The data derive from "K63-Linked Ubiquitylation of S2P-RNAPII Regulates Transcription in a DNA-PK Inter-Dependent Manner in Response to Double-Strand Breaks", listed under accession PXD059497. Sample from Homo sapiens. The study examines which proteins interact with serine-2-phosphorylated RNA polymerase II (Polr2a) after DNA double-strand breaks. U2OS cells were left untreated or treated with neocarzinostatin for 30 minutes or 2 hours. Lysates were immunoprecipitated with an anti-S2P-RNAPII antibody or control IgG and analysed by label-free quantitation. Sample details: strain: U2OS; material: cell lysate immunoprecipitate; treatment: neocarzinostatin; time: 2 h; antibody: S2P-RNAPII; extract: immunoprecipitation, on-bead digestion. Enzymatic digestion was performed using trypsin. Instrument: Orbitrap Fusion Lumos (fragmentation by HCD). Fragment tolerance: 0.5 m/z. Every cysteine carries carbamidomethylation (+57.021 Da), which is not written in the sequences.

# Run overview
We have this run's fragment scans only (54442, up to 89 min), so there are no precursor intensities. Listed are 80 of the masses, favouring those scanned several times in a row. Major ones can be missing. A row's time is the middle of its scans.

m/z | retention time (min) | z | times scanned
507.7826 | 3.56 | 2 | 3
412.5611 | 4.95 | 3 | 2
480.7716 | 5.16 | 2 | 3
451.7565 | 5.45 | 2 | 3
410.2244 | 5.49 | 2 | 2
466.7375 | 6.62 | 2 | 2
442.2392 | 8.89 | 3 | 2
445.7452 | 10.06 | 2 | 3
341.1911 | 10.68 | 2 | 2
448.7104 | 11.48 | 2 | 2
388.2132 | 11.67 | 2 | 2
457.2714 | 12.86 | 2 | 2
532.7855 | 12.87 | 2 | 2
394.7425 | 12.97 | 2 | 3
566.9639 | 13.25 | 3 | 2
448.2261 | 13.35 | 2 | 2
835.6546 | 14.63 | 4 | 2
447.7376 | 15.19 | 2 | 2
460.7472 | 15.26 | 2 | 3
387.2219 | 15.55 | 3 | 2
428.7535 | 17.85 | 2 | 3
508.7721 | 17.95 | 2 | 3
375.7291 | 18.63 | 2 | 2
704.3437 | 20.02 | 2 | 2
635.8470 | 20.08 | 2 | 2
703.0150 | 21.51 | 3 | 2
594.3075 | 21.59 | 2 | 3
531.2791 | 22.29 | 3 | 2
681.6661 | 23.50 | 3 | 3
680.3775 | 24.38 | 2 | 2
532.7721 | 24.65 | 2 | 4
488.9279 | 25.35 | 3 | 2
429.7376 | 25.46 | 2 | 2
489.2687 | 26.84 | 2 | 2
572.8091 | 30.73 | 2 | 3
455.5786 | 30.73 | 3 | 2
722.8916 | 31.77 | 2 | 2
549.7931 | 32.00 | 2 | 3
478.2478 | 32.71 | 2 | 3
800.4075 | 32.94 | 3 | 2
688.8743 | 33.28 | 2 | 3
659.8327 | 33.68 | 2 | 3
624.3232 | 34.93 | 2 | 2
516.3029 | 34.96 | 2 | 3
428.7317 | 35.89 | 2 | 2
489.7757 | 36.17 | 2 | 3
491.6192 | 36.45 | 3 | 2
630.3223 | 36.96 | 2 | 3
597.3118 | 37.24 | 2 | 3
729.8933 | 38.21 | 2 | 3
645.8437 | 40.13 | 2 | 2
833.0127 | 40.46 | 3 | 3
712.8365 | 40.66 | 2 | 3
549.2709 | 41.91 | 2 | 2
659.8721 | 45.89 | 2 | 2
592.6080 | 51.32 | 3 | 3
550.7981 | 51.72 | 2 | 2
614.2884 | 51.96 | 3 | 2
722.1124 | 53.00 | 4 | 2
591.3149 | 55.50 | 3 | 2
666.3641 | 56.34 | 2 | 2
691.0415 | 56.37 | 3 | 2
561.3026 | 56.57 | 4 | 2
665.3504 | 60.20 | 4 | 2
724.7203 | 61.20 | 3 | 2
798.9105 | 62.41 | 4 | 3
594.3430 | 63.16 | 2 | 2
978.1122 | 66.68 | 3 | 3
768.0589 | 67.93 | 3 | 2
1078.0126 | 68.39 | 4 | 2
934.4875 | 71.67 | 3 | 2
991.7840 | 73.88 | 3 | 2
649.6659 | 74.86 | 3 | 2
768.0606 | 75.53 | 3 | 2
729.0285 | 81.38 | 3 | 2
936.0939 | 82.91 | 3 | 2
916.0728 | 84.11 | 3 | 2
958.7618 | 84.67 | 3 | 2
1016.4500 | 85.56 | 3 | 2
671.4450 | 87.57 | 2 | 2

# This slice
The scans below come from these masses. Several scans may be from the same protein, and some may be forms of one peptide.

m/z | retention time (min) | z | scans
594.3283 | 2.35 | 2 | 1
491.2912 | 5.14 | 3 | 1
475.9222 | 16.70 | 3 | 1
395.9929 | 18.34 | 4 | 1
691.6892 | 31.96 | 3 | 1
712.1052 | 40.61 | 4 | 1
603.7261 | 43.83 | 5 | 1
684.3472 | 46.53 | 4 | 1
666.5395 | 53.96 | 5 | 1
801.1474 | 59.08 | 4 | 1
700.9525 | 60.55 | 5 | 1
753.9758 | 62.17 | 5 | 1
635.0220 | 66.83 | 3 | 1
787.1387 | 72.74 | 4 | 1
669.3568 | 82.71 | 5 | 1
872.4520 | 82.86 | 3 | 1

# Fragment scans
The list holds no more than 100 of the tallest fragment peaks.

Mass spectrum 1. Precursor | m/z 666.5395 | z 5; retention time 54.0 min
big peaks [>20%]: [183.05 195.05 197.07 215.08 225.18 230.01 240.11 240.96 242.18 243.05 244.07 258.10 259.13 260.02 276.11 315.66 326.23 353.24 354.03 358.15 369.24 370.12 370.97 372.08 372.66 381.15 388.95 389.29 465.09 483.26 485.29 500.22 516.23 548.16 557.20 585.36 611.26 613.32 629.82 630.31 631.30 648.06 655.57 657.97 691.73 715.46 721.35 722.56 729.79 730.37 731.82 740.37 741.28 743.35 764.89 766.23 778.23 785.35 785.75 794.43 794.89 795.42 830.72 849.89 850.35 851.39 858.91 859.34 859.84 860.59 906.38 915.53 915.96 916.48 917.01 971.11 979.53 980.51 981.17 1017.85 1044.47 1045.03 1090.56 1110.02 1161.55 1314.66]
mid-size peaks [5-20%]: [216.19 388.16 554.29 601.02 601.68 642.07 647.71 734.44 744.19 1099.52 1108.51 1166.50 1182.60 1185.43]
Identified fragments: 276.11 y2, 315.66 b5^2 or y5^2, 388.16 b3, 389.29 y3, 500.22 y4-17, 516.23 b4, 557.20 b9^2 or y9^2, 601.02 y10^2, 630.31 y5 or b5, 743.35 b6, 744.19 b6 M+1, 794.89 y13^2, 859.34 y14^2, 915.53 y15^2, 979.53 y16^2, 981.17 b24^3 or y24^3, 1044.47 y17^2, 1099.52 b18-18^2 or y18-18^2, 1108.51 b18^2 or y18^2, 1182.60 y10-18
Top hit: KMQQNIQELEEQLEEEESARQKLQLEK, secure
Source protein: Myosin-9 (MYH9, P35579)

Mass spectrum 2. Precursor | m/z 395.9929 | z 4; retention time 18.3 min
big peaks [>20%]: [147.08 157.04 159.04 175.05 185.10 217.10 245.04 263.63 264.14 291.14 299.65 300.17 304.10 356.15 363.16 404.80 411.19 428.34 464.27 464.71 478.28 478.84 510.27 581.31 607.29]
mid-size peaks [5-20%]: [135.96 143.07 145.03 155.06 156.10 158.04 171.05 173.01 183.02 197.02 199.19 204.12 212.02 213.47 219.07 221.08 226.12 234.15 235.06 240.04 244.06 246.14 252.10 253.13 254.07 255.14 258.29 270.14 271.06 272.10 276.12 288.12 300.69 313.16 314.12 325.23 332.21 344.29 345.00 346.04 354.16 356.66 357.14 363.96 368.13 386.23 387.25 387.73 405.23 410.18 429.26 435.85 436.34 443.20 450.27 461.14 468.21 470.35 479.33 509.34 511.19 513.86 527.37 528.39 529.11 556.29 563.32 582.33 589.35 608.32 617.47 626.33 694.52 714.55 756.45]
Identified fragments: 157.04 y1-18, 175.05 y1, 270.14 b2, 299.65 b5^2, 356.15 b6^2, 387.25 y6^2, 404.80 b7^2, 428.34 y3, 429.26 y3 M+1, 435.85 y7^2, 478.28 b8^2, 509.34 y4-18, 527.37 y4, 581.31 b5-17, 582.33 b5-17 M+1
Top hit: LRRGDLPFVVPRR, secure
Source protein: Myosin-9 (MYH9, P35579)

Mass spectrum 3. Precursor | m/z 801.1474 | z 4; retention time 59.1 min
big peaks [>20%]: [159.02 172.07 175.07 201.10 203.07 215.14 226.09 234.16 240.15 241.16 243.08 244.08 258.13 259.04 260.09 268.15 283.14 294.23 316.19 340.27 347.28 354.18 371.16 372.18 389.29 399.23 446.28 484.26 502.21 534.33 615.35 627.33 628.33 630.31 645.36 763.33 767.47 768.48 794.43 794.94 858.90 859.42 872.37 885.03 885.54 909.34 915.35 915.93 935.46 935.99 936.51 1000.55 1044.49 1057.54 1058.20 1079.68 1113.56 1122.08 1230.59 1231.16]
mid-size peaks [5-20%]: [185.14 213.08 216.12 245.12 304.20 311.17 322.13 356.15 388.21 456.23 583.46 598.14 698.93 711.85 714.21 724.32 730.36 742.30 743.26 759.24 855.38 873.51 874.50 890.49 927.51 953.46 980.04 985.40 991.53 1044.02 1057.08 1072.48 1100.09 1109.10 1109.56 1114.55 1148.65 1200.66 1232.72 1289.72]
Identified fragments: 243.08 b2-17, 260.09 b2, 371.16 b3-17 or y3-18, 388.21 b3, 389.29 y3, 502.21 b4, 615.35 b5, 630.31 y5, 794.94 y13^2, 855.38 b7-17, 859.42 y14^2, 872.37 b7, 873.51 b7 M+1, 915.93 y15^2, 980.04 y16^2, 985.40 b8, 1044.49 y17^2 or b17^2, 1109.10 y18^2
Top hit: MQQNIQELEEQLEEEESAR(cit)QKLQLEK, outside chance or MQQNIQELEEQLEEEESARQ(deam)KLQLEK, outside chance or MQQNIQELEEQ(deam)LEEEESARQKLQLEK, outside chance or MQQNIQELEEQLEEEESARQKLQLEK with an M+1 precursor, outside chance
Source protein: Myosin-9 (MYH9, P35579), if the peptide is right

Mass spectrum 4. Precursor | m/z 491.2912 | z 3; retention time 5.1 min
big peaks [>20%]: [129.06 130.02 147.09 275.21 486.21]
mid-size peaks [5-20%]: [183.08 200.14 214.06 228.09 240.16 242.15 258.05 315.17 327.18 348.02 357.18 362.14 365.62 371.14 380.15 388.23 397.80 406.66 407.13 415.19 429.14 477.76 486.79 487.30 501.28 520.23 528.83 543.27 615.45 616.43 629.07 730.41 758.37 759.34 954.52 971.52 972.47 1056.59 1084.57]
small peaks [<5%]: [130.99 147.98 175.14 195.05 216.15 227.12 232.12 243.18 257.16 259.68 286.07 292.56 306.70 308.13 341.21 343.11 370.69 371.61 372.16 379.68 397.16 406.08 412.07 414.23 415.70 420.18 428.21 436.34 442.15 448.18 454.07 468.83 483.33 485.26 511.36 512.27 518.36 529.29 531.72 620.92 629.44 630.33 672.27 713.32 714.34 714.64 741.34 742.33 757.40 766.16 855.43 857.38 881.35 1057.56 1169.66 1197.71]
Identified fragments: 129.06 y1-18, 147.09 y1, 216.15 b2, 242.15 b4-18^2 or y4-18^2, 257.16 y2-18, 275.21 y2, 315.17 b5^2, 379.68 b6^2, 388.23 y3, 486.21 b8^2 or y8^2, 501.28 b4 or y4, 615.45 y5, 616.43 y5 M+1, 730.41 a6, 758.37 b6, 759.34 b6 M+1, 857.38 b7, 971.52 b8 or y8, 1056.59 a9, 1084.57 b9, 1197.71 b10
Top hit: SKREQEVNILKK, secure
Source protein: Myosin-9 (MYH9, P35579)

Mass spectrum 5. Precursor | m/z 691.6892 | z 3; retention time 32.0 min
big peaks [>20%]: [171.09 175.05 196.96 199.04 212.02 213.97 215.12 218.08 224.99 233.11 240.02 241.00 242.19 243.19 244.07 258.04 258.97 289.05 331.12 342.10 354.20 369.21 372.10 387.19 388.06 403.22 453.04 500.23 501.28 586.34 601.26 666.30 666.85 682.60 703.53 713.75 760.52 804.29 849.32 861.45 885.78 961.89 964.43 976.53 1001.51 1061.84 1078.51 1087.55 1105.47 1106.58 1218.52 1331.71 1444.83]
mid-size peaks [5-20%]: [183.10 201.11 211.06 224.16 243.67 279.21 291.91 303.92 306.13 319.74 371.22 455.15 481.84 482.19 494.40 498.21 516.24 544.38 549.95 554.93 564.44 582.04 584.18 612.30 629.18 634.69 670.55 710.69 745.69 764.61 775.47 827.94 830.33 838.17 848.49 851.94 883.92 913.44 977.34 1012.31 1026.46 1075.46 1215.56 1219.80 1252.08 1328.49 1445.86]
Identified fragments: 201.11 y2-17, 215.12 a2, 218.08 y2, 243.19 b2, 331.12 y3, 354.20 b3-18, 369.21 y9^3, 372.10 b3, 612.30 b5-17, 629.18 b5, 666.30 y11^2, 861.45 y7, 976.53 y8, 977.34 y8 M+1, 1105.47 y9, 1106.58 y9 M+1, 1218.52 y10, 1331.71 y11, 1444.83 y12, 1445.86 y12 M+1
Top hit: LEEEQIILEDQNCKLAK, secure
Source protein: Myosin-9 (MYH9, P35579)

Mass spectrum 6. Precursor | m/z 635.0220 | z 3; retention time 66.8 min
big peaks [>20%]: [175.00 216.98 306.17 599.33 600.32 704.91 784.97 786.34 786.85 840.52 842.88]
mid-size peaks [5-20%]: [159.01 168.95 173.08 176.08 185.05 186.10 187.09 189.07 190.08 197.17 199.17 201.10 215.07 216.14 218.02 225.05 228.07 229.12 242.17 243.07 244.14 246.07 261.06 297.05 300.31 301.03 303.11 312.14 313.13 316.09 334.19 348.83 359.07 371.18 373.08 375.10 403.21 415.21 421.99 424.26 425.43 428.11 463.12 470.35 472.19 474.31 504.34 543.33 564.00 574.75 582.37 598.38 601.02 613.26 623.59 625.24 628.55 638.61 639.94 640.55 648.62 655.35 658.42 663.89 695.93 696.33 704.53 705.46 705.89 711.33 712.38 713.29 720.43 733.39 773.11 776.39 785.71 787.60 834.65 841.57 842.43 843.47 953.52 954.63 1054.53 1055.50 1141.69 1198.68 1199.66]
Identified fragments: 159.01 W immonium, 175.00 y1, 300.31 y5^2, 306.17 a2, 316.09 b2-18, 334.19 b2, 403.21 y3, 463.12 b3, 582.37 y5-17, 599.33 y5, 663.89 y12^2, 712.38 y6, 720.43 y13^2, 784.97 y14^2, 840.52 y7, 841.57 y7 M+1, 953.52 y8, 1054.53 y9, 1141.69 y10, 1198.68 y11, 1199.66 y11 M+1
Top hit: FWELQGSTLKIPVVER with an M+1 precursor, secure
Source protein: Lysine-specific demethylase 5A (KDM5A, P29375)

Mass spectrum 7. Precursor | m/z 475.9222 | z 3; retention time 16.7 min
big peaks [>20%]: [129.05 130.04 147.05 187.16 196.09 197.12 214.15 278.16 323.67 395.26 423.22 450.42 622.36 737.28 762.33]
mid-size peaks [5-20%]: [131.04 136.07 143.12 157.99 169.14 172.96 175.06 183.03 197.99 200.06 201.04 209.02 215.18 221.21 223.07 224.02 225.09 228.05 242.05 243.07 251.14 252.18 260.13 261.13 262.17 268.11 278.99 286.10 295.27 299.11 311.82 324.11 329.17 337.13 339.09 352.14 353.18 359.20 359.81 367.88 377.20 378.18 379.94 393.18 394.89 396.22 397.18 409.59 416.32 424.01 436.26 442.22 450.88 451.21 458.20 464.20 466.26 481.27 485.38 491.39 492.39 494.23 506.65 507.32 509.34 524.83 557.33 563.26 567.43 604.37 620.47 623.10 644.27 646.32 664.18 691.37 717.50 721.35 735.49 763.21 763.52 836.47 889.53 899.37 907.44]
Identified fragments: 129.05 y1-18, 147.05 y1, 197.12 y3^2, 214.15 a2, 242.05 b2, 260.13 y2-18, 278.16 y2, 323.67 b6-18^2, 359.20 b7-18^2, 393.18 y3, 423.22 b8-18^2, 450.42 y8^2, 464.20 y4, 509.34 b5-18, 557.33 y10^2, 563.26 y5, 646.32 b6-18, 691.37 y6, 735.49 b7, 762.33 y7, 763.21 y7 M+1, 899.37 y8
Top hit: QIATLHAQVADMK, secure
Source protein: Myosin-9 (MYH9, P35579)

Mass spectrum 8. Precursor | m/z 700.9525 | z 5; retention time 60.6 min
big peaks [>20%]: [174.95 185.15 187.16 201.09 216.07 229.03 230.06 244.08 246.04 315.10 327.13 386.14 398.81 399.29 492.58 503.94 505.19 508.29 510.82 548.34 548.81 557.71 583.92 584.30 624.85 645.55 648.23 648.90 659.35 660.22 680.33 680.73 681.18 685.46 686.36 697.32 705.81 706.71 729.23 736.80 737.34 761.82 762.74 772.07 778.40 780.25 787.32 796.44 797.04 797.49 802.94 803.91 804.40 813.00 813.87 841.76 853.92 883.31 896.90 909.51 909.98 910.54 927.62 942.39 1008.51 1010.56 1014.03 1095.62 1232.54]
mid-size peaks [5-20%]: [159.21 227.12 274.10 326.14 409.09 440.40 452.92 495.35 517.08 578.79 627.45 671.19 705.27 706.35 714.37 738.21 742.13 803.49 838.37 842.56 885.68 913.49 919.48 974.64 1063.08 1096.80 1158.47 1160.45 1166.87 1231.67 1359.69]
Identified fragments: 229.03 b2-17, 246.04 b2, 315.10 a3, 326.14 b3-17, 398.81 y6^2, 548.34 y9^2, 583.92 y10^2, 659.35 y5, 660.22 y5 M+1, 778.40 y6-18, 796.44 y6, 802.94 b14^2 or b21^3, 909.51 y7, 909.98 b16^2, 913.49 b8-17, 1008.51 y8, 1095.62 y9, 1096.80 y9 M+1
Top hit: MNPPKFSKVEDMAELTCLNEASVLHNLKER, secure
Source protein: Myosin-9 (MYH9, P35579)

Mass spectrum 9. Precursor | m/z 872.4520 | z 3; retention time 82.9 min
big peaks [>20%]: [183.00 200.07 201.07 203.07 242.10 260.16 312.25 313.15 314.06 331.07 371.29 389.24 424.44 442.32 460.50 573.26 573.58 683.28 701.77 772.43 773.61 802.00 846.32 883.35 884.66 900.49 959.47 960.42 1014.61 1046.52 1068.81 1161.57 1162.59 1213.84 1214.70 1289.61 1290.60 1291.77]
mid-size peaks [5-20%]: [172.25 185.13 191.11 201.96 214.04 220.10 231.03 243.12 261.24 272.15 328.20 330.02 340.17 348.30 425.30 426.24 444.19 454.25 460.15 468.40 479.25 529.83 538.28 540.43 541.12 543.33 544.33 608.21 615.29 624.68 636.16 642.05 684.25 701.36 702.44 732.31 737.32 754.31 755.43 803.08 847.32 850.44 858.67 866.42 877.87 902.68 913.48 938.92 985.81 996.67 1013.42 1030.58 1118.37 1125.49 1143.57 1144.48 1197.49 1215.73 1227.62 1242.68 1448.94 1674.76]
Identified fragments: 242.10 b2, 260.16 y2, 272.15 b5^2, 371.29 b3, 389.24 y3, 460.15 y4, 543.33 b5, 573.26 y5, 701.36 y6, 701.77 b13^2, 737.32 b14^2, 755.43 y7-17, 772.43 y7, 773.61 y7 M+1, 802.00 b15^2, 846.32 b8, 847.32 b8 M+1, 858.67 b16^2, 866.42 precursor-18^3, 900.49 y8, 913.48 b17-18^2, 959.47 b9, 960.42 b9 M+1, 1046.52 b10, 1143.57 b11-18, 1144.48 b11-17, 1161.57 b11, 1162.59 b11 M+1, 1213.84 y11, 1289.61 b12, 1290.60 b12 M+1
Top hit: KLEGDSTDLSDQIAELQAQIAELK, secure
Source protein: Myosin-9 (MYH9, P35579)

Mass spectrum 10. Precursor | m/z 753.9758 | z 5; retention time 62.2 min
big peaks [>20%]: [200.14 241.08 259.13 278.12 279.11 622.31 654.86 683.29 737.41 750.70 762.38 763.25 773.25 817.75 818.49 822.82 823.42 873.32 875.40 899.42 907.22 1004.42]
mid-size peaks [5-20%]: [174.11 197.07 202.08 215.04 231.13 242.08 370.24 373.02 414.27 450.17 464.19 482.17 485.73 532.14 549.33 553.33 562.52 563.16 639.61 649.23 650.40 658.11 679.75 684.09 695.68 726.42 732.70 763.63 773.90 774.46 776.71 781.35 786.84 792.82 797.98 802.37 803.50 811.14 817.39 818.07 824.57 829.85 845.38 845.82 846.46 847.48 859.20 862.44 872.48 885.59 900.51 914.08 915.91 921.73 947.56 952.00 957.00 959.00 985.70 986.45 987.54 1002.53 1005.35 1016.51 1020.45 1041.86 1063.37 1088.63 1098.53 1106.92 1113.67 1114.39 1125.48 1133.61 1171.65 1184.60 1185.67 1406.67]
Relative to scan 7, the neutral mass is about 2340.10 Da heavier. Recurring here: scan 7's y2, y4, y5, y7 and y8.
Identified fragments: 174.11 a2, 202.08 b2, 278.12 y2, 464.19 y4, 563.16 y5, 750.70 precursor-18^5, 762.38 y7, 763.25 y7 M+1, 875.40 b7, 899.42 y8, 900.51 y8 M+1, 1004.42 b8, 1005.35 b8 M+1, 1106.92 b18^2, 1113.67 y10, 1184.60 y11
Top hit: NSFREQLEEEEEAKHNLEKQIATLHAQVADMK, secure
Source protein: Myosin-9 (MYH9, P35579)

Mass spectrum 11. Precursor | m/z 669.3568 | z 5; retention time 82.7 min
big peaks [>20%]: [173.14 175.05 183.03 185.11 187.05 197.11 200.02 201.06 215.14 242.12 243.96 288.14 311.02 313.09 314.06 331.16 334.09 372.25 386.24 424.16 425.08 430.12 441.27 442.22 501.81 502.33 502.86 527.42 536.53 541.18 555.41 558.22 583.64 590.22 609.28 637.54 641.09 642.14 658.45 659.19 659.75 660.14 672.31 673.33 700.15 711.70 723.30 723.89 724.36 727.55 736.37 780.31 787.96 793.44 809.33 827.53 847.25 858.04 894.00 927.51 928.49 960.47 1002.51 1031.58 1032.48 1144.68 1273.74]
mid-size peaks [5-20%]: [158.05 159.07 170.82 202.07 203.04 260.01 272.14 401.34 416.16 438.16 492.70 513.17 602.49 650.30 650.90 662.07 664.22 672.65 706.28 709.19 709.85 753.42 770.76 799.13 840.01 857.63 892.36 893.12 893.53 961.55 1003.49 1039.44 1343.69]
Identified fragments: 200.02 b3^2 or y2-18, 313.09 y3-18, 331.16 y3, 441.27 y4-18, 501.81 b9^2, 527.42 b4, 558.22 b10^2, 590.22 y5, 659.19 b12^2, 723.30 b13^2, 857.63 y15^2, 893.12 y16^2, 960.47 y8, 961.55 y8 M+1, 1002.51 b9, 1003.49 b9 M+1, 1031.58 y9, 1144.68 y10, 1343.69 y12
Top hit: RKLEGDSTDLSDQIAELQAQIAELKMQLAK, secure
Source protein: Myosin-9 (MYH9, P35579)

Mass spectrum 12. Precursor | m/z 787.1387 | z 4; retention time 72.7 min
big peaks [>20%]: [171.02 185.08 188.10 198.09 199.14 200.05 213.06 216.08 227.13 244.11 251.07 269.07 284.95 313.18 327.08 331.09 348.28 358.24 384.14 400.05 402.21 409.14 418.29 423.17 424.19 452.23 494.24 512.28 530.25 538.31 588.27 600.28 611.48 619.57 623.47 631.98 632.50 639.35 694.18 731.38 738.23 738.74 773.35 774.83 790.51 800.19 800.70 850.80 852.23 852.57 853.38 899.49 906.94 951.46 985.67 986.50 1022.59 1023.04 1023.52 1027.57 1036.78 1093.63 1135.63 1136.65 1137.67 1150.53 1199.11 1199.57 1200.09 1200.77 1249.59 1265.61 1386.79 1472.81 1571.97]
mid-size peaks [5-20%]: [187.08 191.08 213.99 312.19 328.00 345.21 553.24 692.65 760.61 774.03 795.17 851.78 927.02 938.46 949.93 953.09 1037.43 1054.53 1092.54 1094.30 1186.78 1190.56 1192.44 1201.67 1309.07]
Identified fragments: 188.10 a2, 198.09 b2-18, 216.08 b2, 313.18 b3-18, 331.09 b3, 423.17 y3, 530.25 b5, 538.31 y4, 600.28 b6-17, 639.35 y5, 738.23 y6, 800.19 y22^3, 850.80 y15^2, 852.57 y7, 853.38 y7 M+1, 949.93 y17^2, 985.67 y18^2, 1022.59 y9, 1135.63 y10, 1136.65 y10 M+1, 1150.53 y21^2, 1199.57 y22^2, 1472.81 y13, 1571.97 y14
Top hit: NTDQASMPDNTAAQKVSHLLGINVTDFTR with an M+1 precursor, uncertain or NTDQASMPDNTAAQKVSHLLGIN(deam)VTDFTR, outside chance or NTDQASMPDN(deam)TAAQKVSHLLGINVTDFTR, outside chance
Source protein: Myosin-9 (MYH9, P35579)

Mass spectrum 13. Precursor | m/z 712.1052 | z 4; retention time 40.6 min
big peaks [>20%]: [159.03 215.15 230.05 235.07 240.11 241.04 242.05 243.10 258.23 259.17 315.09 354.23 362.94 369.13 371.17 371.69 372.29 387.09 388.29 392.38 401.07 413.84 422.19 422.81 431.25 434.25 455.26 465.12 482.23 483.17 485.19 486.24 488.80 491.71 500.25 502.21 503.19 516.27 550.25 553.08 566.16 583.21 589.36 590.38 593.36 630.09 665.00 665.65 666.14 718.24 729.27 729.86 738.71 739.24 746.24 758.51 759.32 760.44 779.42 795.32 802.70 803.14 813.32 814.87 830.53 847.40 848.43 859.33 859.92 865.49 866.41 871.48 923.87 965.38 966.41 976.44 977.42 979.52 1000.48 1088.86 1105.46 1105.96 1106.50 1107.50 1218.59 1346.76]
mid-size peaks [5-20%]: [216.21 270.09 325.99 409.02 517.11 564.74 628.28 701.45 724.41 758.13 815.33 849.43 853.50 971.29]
Identified fragments: 240.11 b2-17, 388.29 b3, 431.25 y3, 488.80 y8^2, 500.25 b8^2, 502.21 y4, 516.27 b4, 564.74 b9^2, 589.36 y5, 718.24 y6, 758.51 b6, 803.14 y13^2, 814.87 b13^2, 847.40 y7, 848.43 y7 M+1, 853.50 b7-18, 859.33 y14^2, 871.48 b7, 923.87 y15^2, 976.44 y8, 977.42 y8 M+1, 1000.48 b16^2, 1105.46 y9, 1218.59 y10, 1346.76 y11
Top hit: KKMQQNIQELEEQLEEEESARQK, secure
Source protein: Myosin-9 (MYH9, P35579)

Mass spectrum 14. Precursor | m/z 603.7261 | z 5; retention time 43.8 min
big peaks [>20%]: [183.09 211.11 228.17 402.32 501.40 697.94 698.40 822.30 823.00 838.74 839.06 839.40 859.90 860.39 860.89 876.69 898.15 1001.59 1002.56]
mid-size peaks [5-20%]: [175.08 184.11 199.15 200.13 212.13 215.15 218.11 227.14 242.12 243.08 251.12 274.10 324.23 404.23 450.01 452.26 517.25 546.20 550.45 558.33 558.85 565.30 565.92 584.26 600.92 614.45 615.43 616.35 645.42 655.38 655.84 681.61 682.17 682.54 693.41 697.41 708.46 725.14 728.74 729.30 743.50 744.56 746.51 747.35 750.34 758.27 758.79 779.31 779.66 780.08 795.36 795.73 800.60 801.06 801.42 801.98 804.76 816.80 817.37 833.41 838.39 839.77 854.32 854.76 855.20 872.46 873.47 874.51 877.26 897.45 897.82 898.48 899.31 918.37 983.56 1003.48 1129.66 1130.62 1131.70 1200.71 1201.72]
Identified fragments: 175.08 y1, 211.11 b2-17, 228.17 b2, 251.12 y4^2, 274.10 y2, 402.32 y3, 501.40 y4, 565.30 y9^2, 614.45 y5, 615.43 y5 M+1, 743.50 y6, 744.56 y6 M+1, 822.30 y20^3, 859.90 y21^3 or y14-18^2, 872.46 y7, 873.47 y7 M+1, 983.56 y8-18, 1001.59 y8, 1002.56 y8 M+1, 1129.66 y9, 1130.62 y9 M+1, 1200.71 y10, 1201.72 y10 M+1
Top hit: VKPLLQVSRQEEEM(ox)MAKEEELVKVR, uncertain or VKPLLQVSRQEEEMM(ox)AKEEELVKVR, uncertain
Same sequence; the site is what is uncertain.
Source protein: Myosin-9 (MYH9, P35579)

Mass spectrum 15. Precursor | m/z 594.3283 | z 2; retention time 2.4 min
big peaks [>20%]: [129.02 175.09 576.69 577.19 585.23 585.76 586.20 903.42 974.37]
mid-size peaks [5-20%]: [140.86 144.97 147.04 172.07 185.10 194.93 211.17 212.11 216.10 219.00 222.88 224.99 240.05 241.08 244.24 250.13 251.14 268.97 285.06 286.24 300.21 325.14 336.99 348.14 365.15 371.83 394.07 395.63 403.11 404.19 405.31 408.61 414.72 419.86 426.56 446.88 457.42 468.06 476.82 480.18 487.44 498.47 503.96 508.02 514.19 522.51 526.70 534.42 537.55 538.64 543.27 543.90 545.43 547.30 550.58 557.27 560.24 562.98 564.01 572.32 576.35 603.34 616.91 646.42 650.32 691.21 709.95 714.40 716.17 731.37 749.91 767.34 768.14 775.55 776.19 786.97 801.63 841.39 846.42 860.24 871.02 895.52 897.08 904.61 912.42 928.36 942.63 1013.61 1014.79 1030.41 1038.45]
Identified fragments: 175.09 y1, 285.06 b2, 404.19 y3, 585.76 precursor-18^2, 646.42 y5, 767.34 b6-17, 895.52 b7-17, 903.42 y7, 904.61 y7 M+1, 912.42 b7, 1013.61 b8, 1014.79 b8 M+1
Top hit: QRQELEKTR, probable
Source protein: Myosin-9 (MYH9, P35579)

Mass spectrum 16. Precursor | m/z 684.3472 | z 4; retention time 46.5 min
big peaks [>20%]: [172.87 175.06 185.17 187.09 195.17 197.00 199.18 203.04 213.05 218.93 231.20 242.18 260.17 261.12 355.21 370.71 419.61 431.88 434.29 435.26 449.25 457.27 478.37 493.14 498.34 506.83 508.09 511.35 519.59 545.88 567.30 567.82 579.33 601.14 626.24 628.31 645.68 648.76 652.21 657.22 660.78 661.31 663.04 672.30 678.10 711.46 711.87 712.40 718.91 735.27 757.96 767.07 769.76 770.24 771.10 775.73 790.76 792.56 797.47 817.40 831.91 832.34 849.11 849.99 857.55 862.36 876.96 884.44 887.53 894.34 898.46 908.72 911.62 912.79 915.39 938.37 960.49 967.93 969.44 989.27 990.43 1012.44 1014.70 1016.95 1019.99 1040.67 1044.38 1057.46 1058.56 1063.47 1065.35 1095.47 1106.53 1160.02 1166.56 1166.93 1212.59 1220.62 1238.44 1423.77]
Identified fragments: 242.18 b2, 260.17 y2, 434.29 y4, 435.26 y4 M+1, 449.25 b7^2, 506.83 b8^2, 660.78 y12^2, 711.46 y13^2, 775.73 y14^2, 817.40 y15-18^2, 831.91 y22^3, 862.36 y16^2, 1012.44 b8, 1040.67 y19^2, 1063.47 y9, 1166.56 b10-18, 1238.44 b22^2
Top hit: KLQRELEDATETADAMNREVSSLK, secure
Source protein: Myosin-9 (MYH9, P35579)

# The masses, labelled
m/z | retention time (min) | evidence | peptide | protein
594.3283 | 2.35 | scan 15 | QRQELEKTR | MYH9
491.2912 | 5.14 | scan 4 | SKREQEVNILKK | MYH9
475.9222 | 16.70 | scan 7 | QIATLHAQVADMK | MYH9
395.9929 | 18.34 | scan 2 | LRRGDLPFVVPRR | MYH9
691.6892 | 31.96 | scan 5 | LEEEQIILEDQNCKLAK | MYH9
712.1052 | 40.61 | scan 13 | KKMQQNIQELEEQLEEEESARQK | MYH9
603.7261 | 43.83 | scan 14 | VKPLLQVSRQEEEM(ox)MAKEEELVKVR (site uncertain) | MYH9
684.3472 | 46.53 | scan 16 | KLQRELEDATETADAMNREVSSLK | MYH9
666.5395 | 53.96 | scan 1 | KMQQNIQELEEQLEEEESARQKLQLEK | MYH9
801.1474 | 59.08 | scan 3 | MQQNIQELEEQLEEEESAR(cit)QKLQLEK (only a guess) | MYH9, if the peptide is right
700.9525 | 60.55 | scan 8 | MNPPKFSKVEDMAELTCLNEASVLHNLKER | MYH9
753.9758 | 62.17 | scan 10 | NSFREQLEEEEEAKHNLEKQIATLHAQVADMK | MYH9
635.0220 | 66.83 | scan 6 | FWELQGSTLKIPVVER with an M+1 precursor | KDM5A
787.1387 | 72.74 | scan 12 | NTDQASMPDNTAAQKVSHLLGINVTDFTR with an M+1 precursor (modification uncertain) | MYH9
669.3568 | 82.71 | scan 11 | RKLEGDSTDLSDQIAELQAQIAELKMQLAK | MYH9
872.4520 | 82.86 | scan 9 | KLEGDSTDLSDQIAELQAQIAELK | MYH9

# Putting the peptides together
- Scans 1, 2, 4, 5, 7, 8, 9, 10, 11, 12, 13, 14, 15 and 16: 14 peptides of Myosin-9 (MYH9, P35579). These scans cover residues 75-104, 359-387, 834-858, 939-966, 976-992, 1042-1080, 1163-1174, 1339-1370, 1895-1918 and 1921-1933 of its 1960 residues. Scan 3 may belong here too.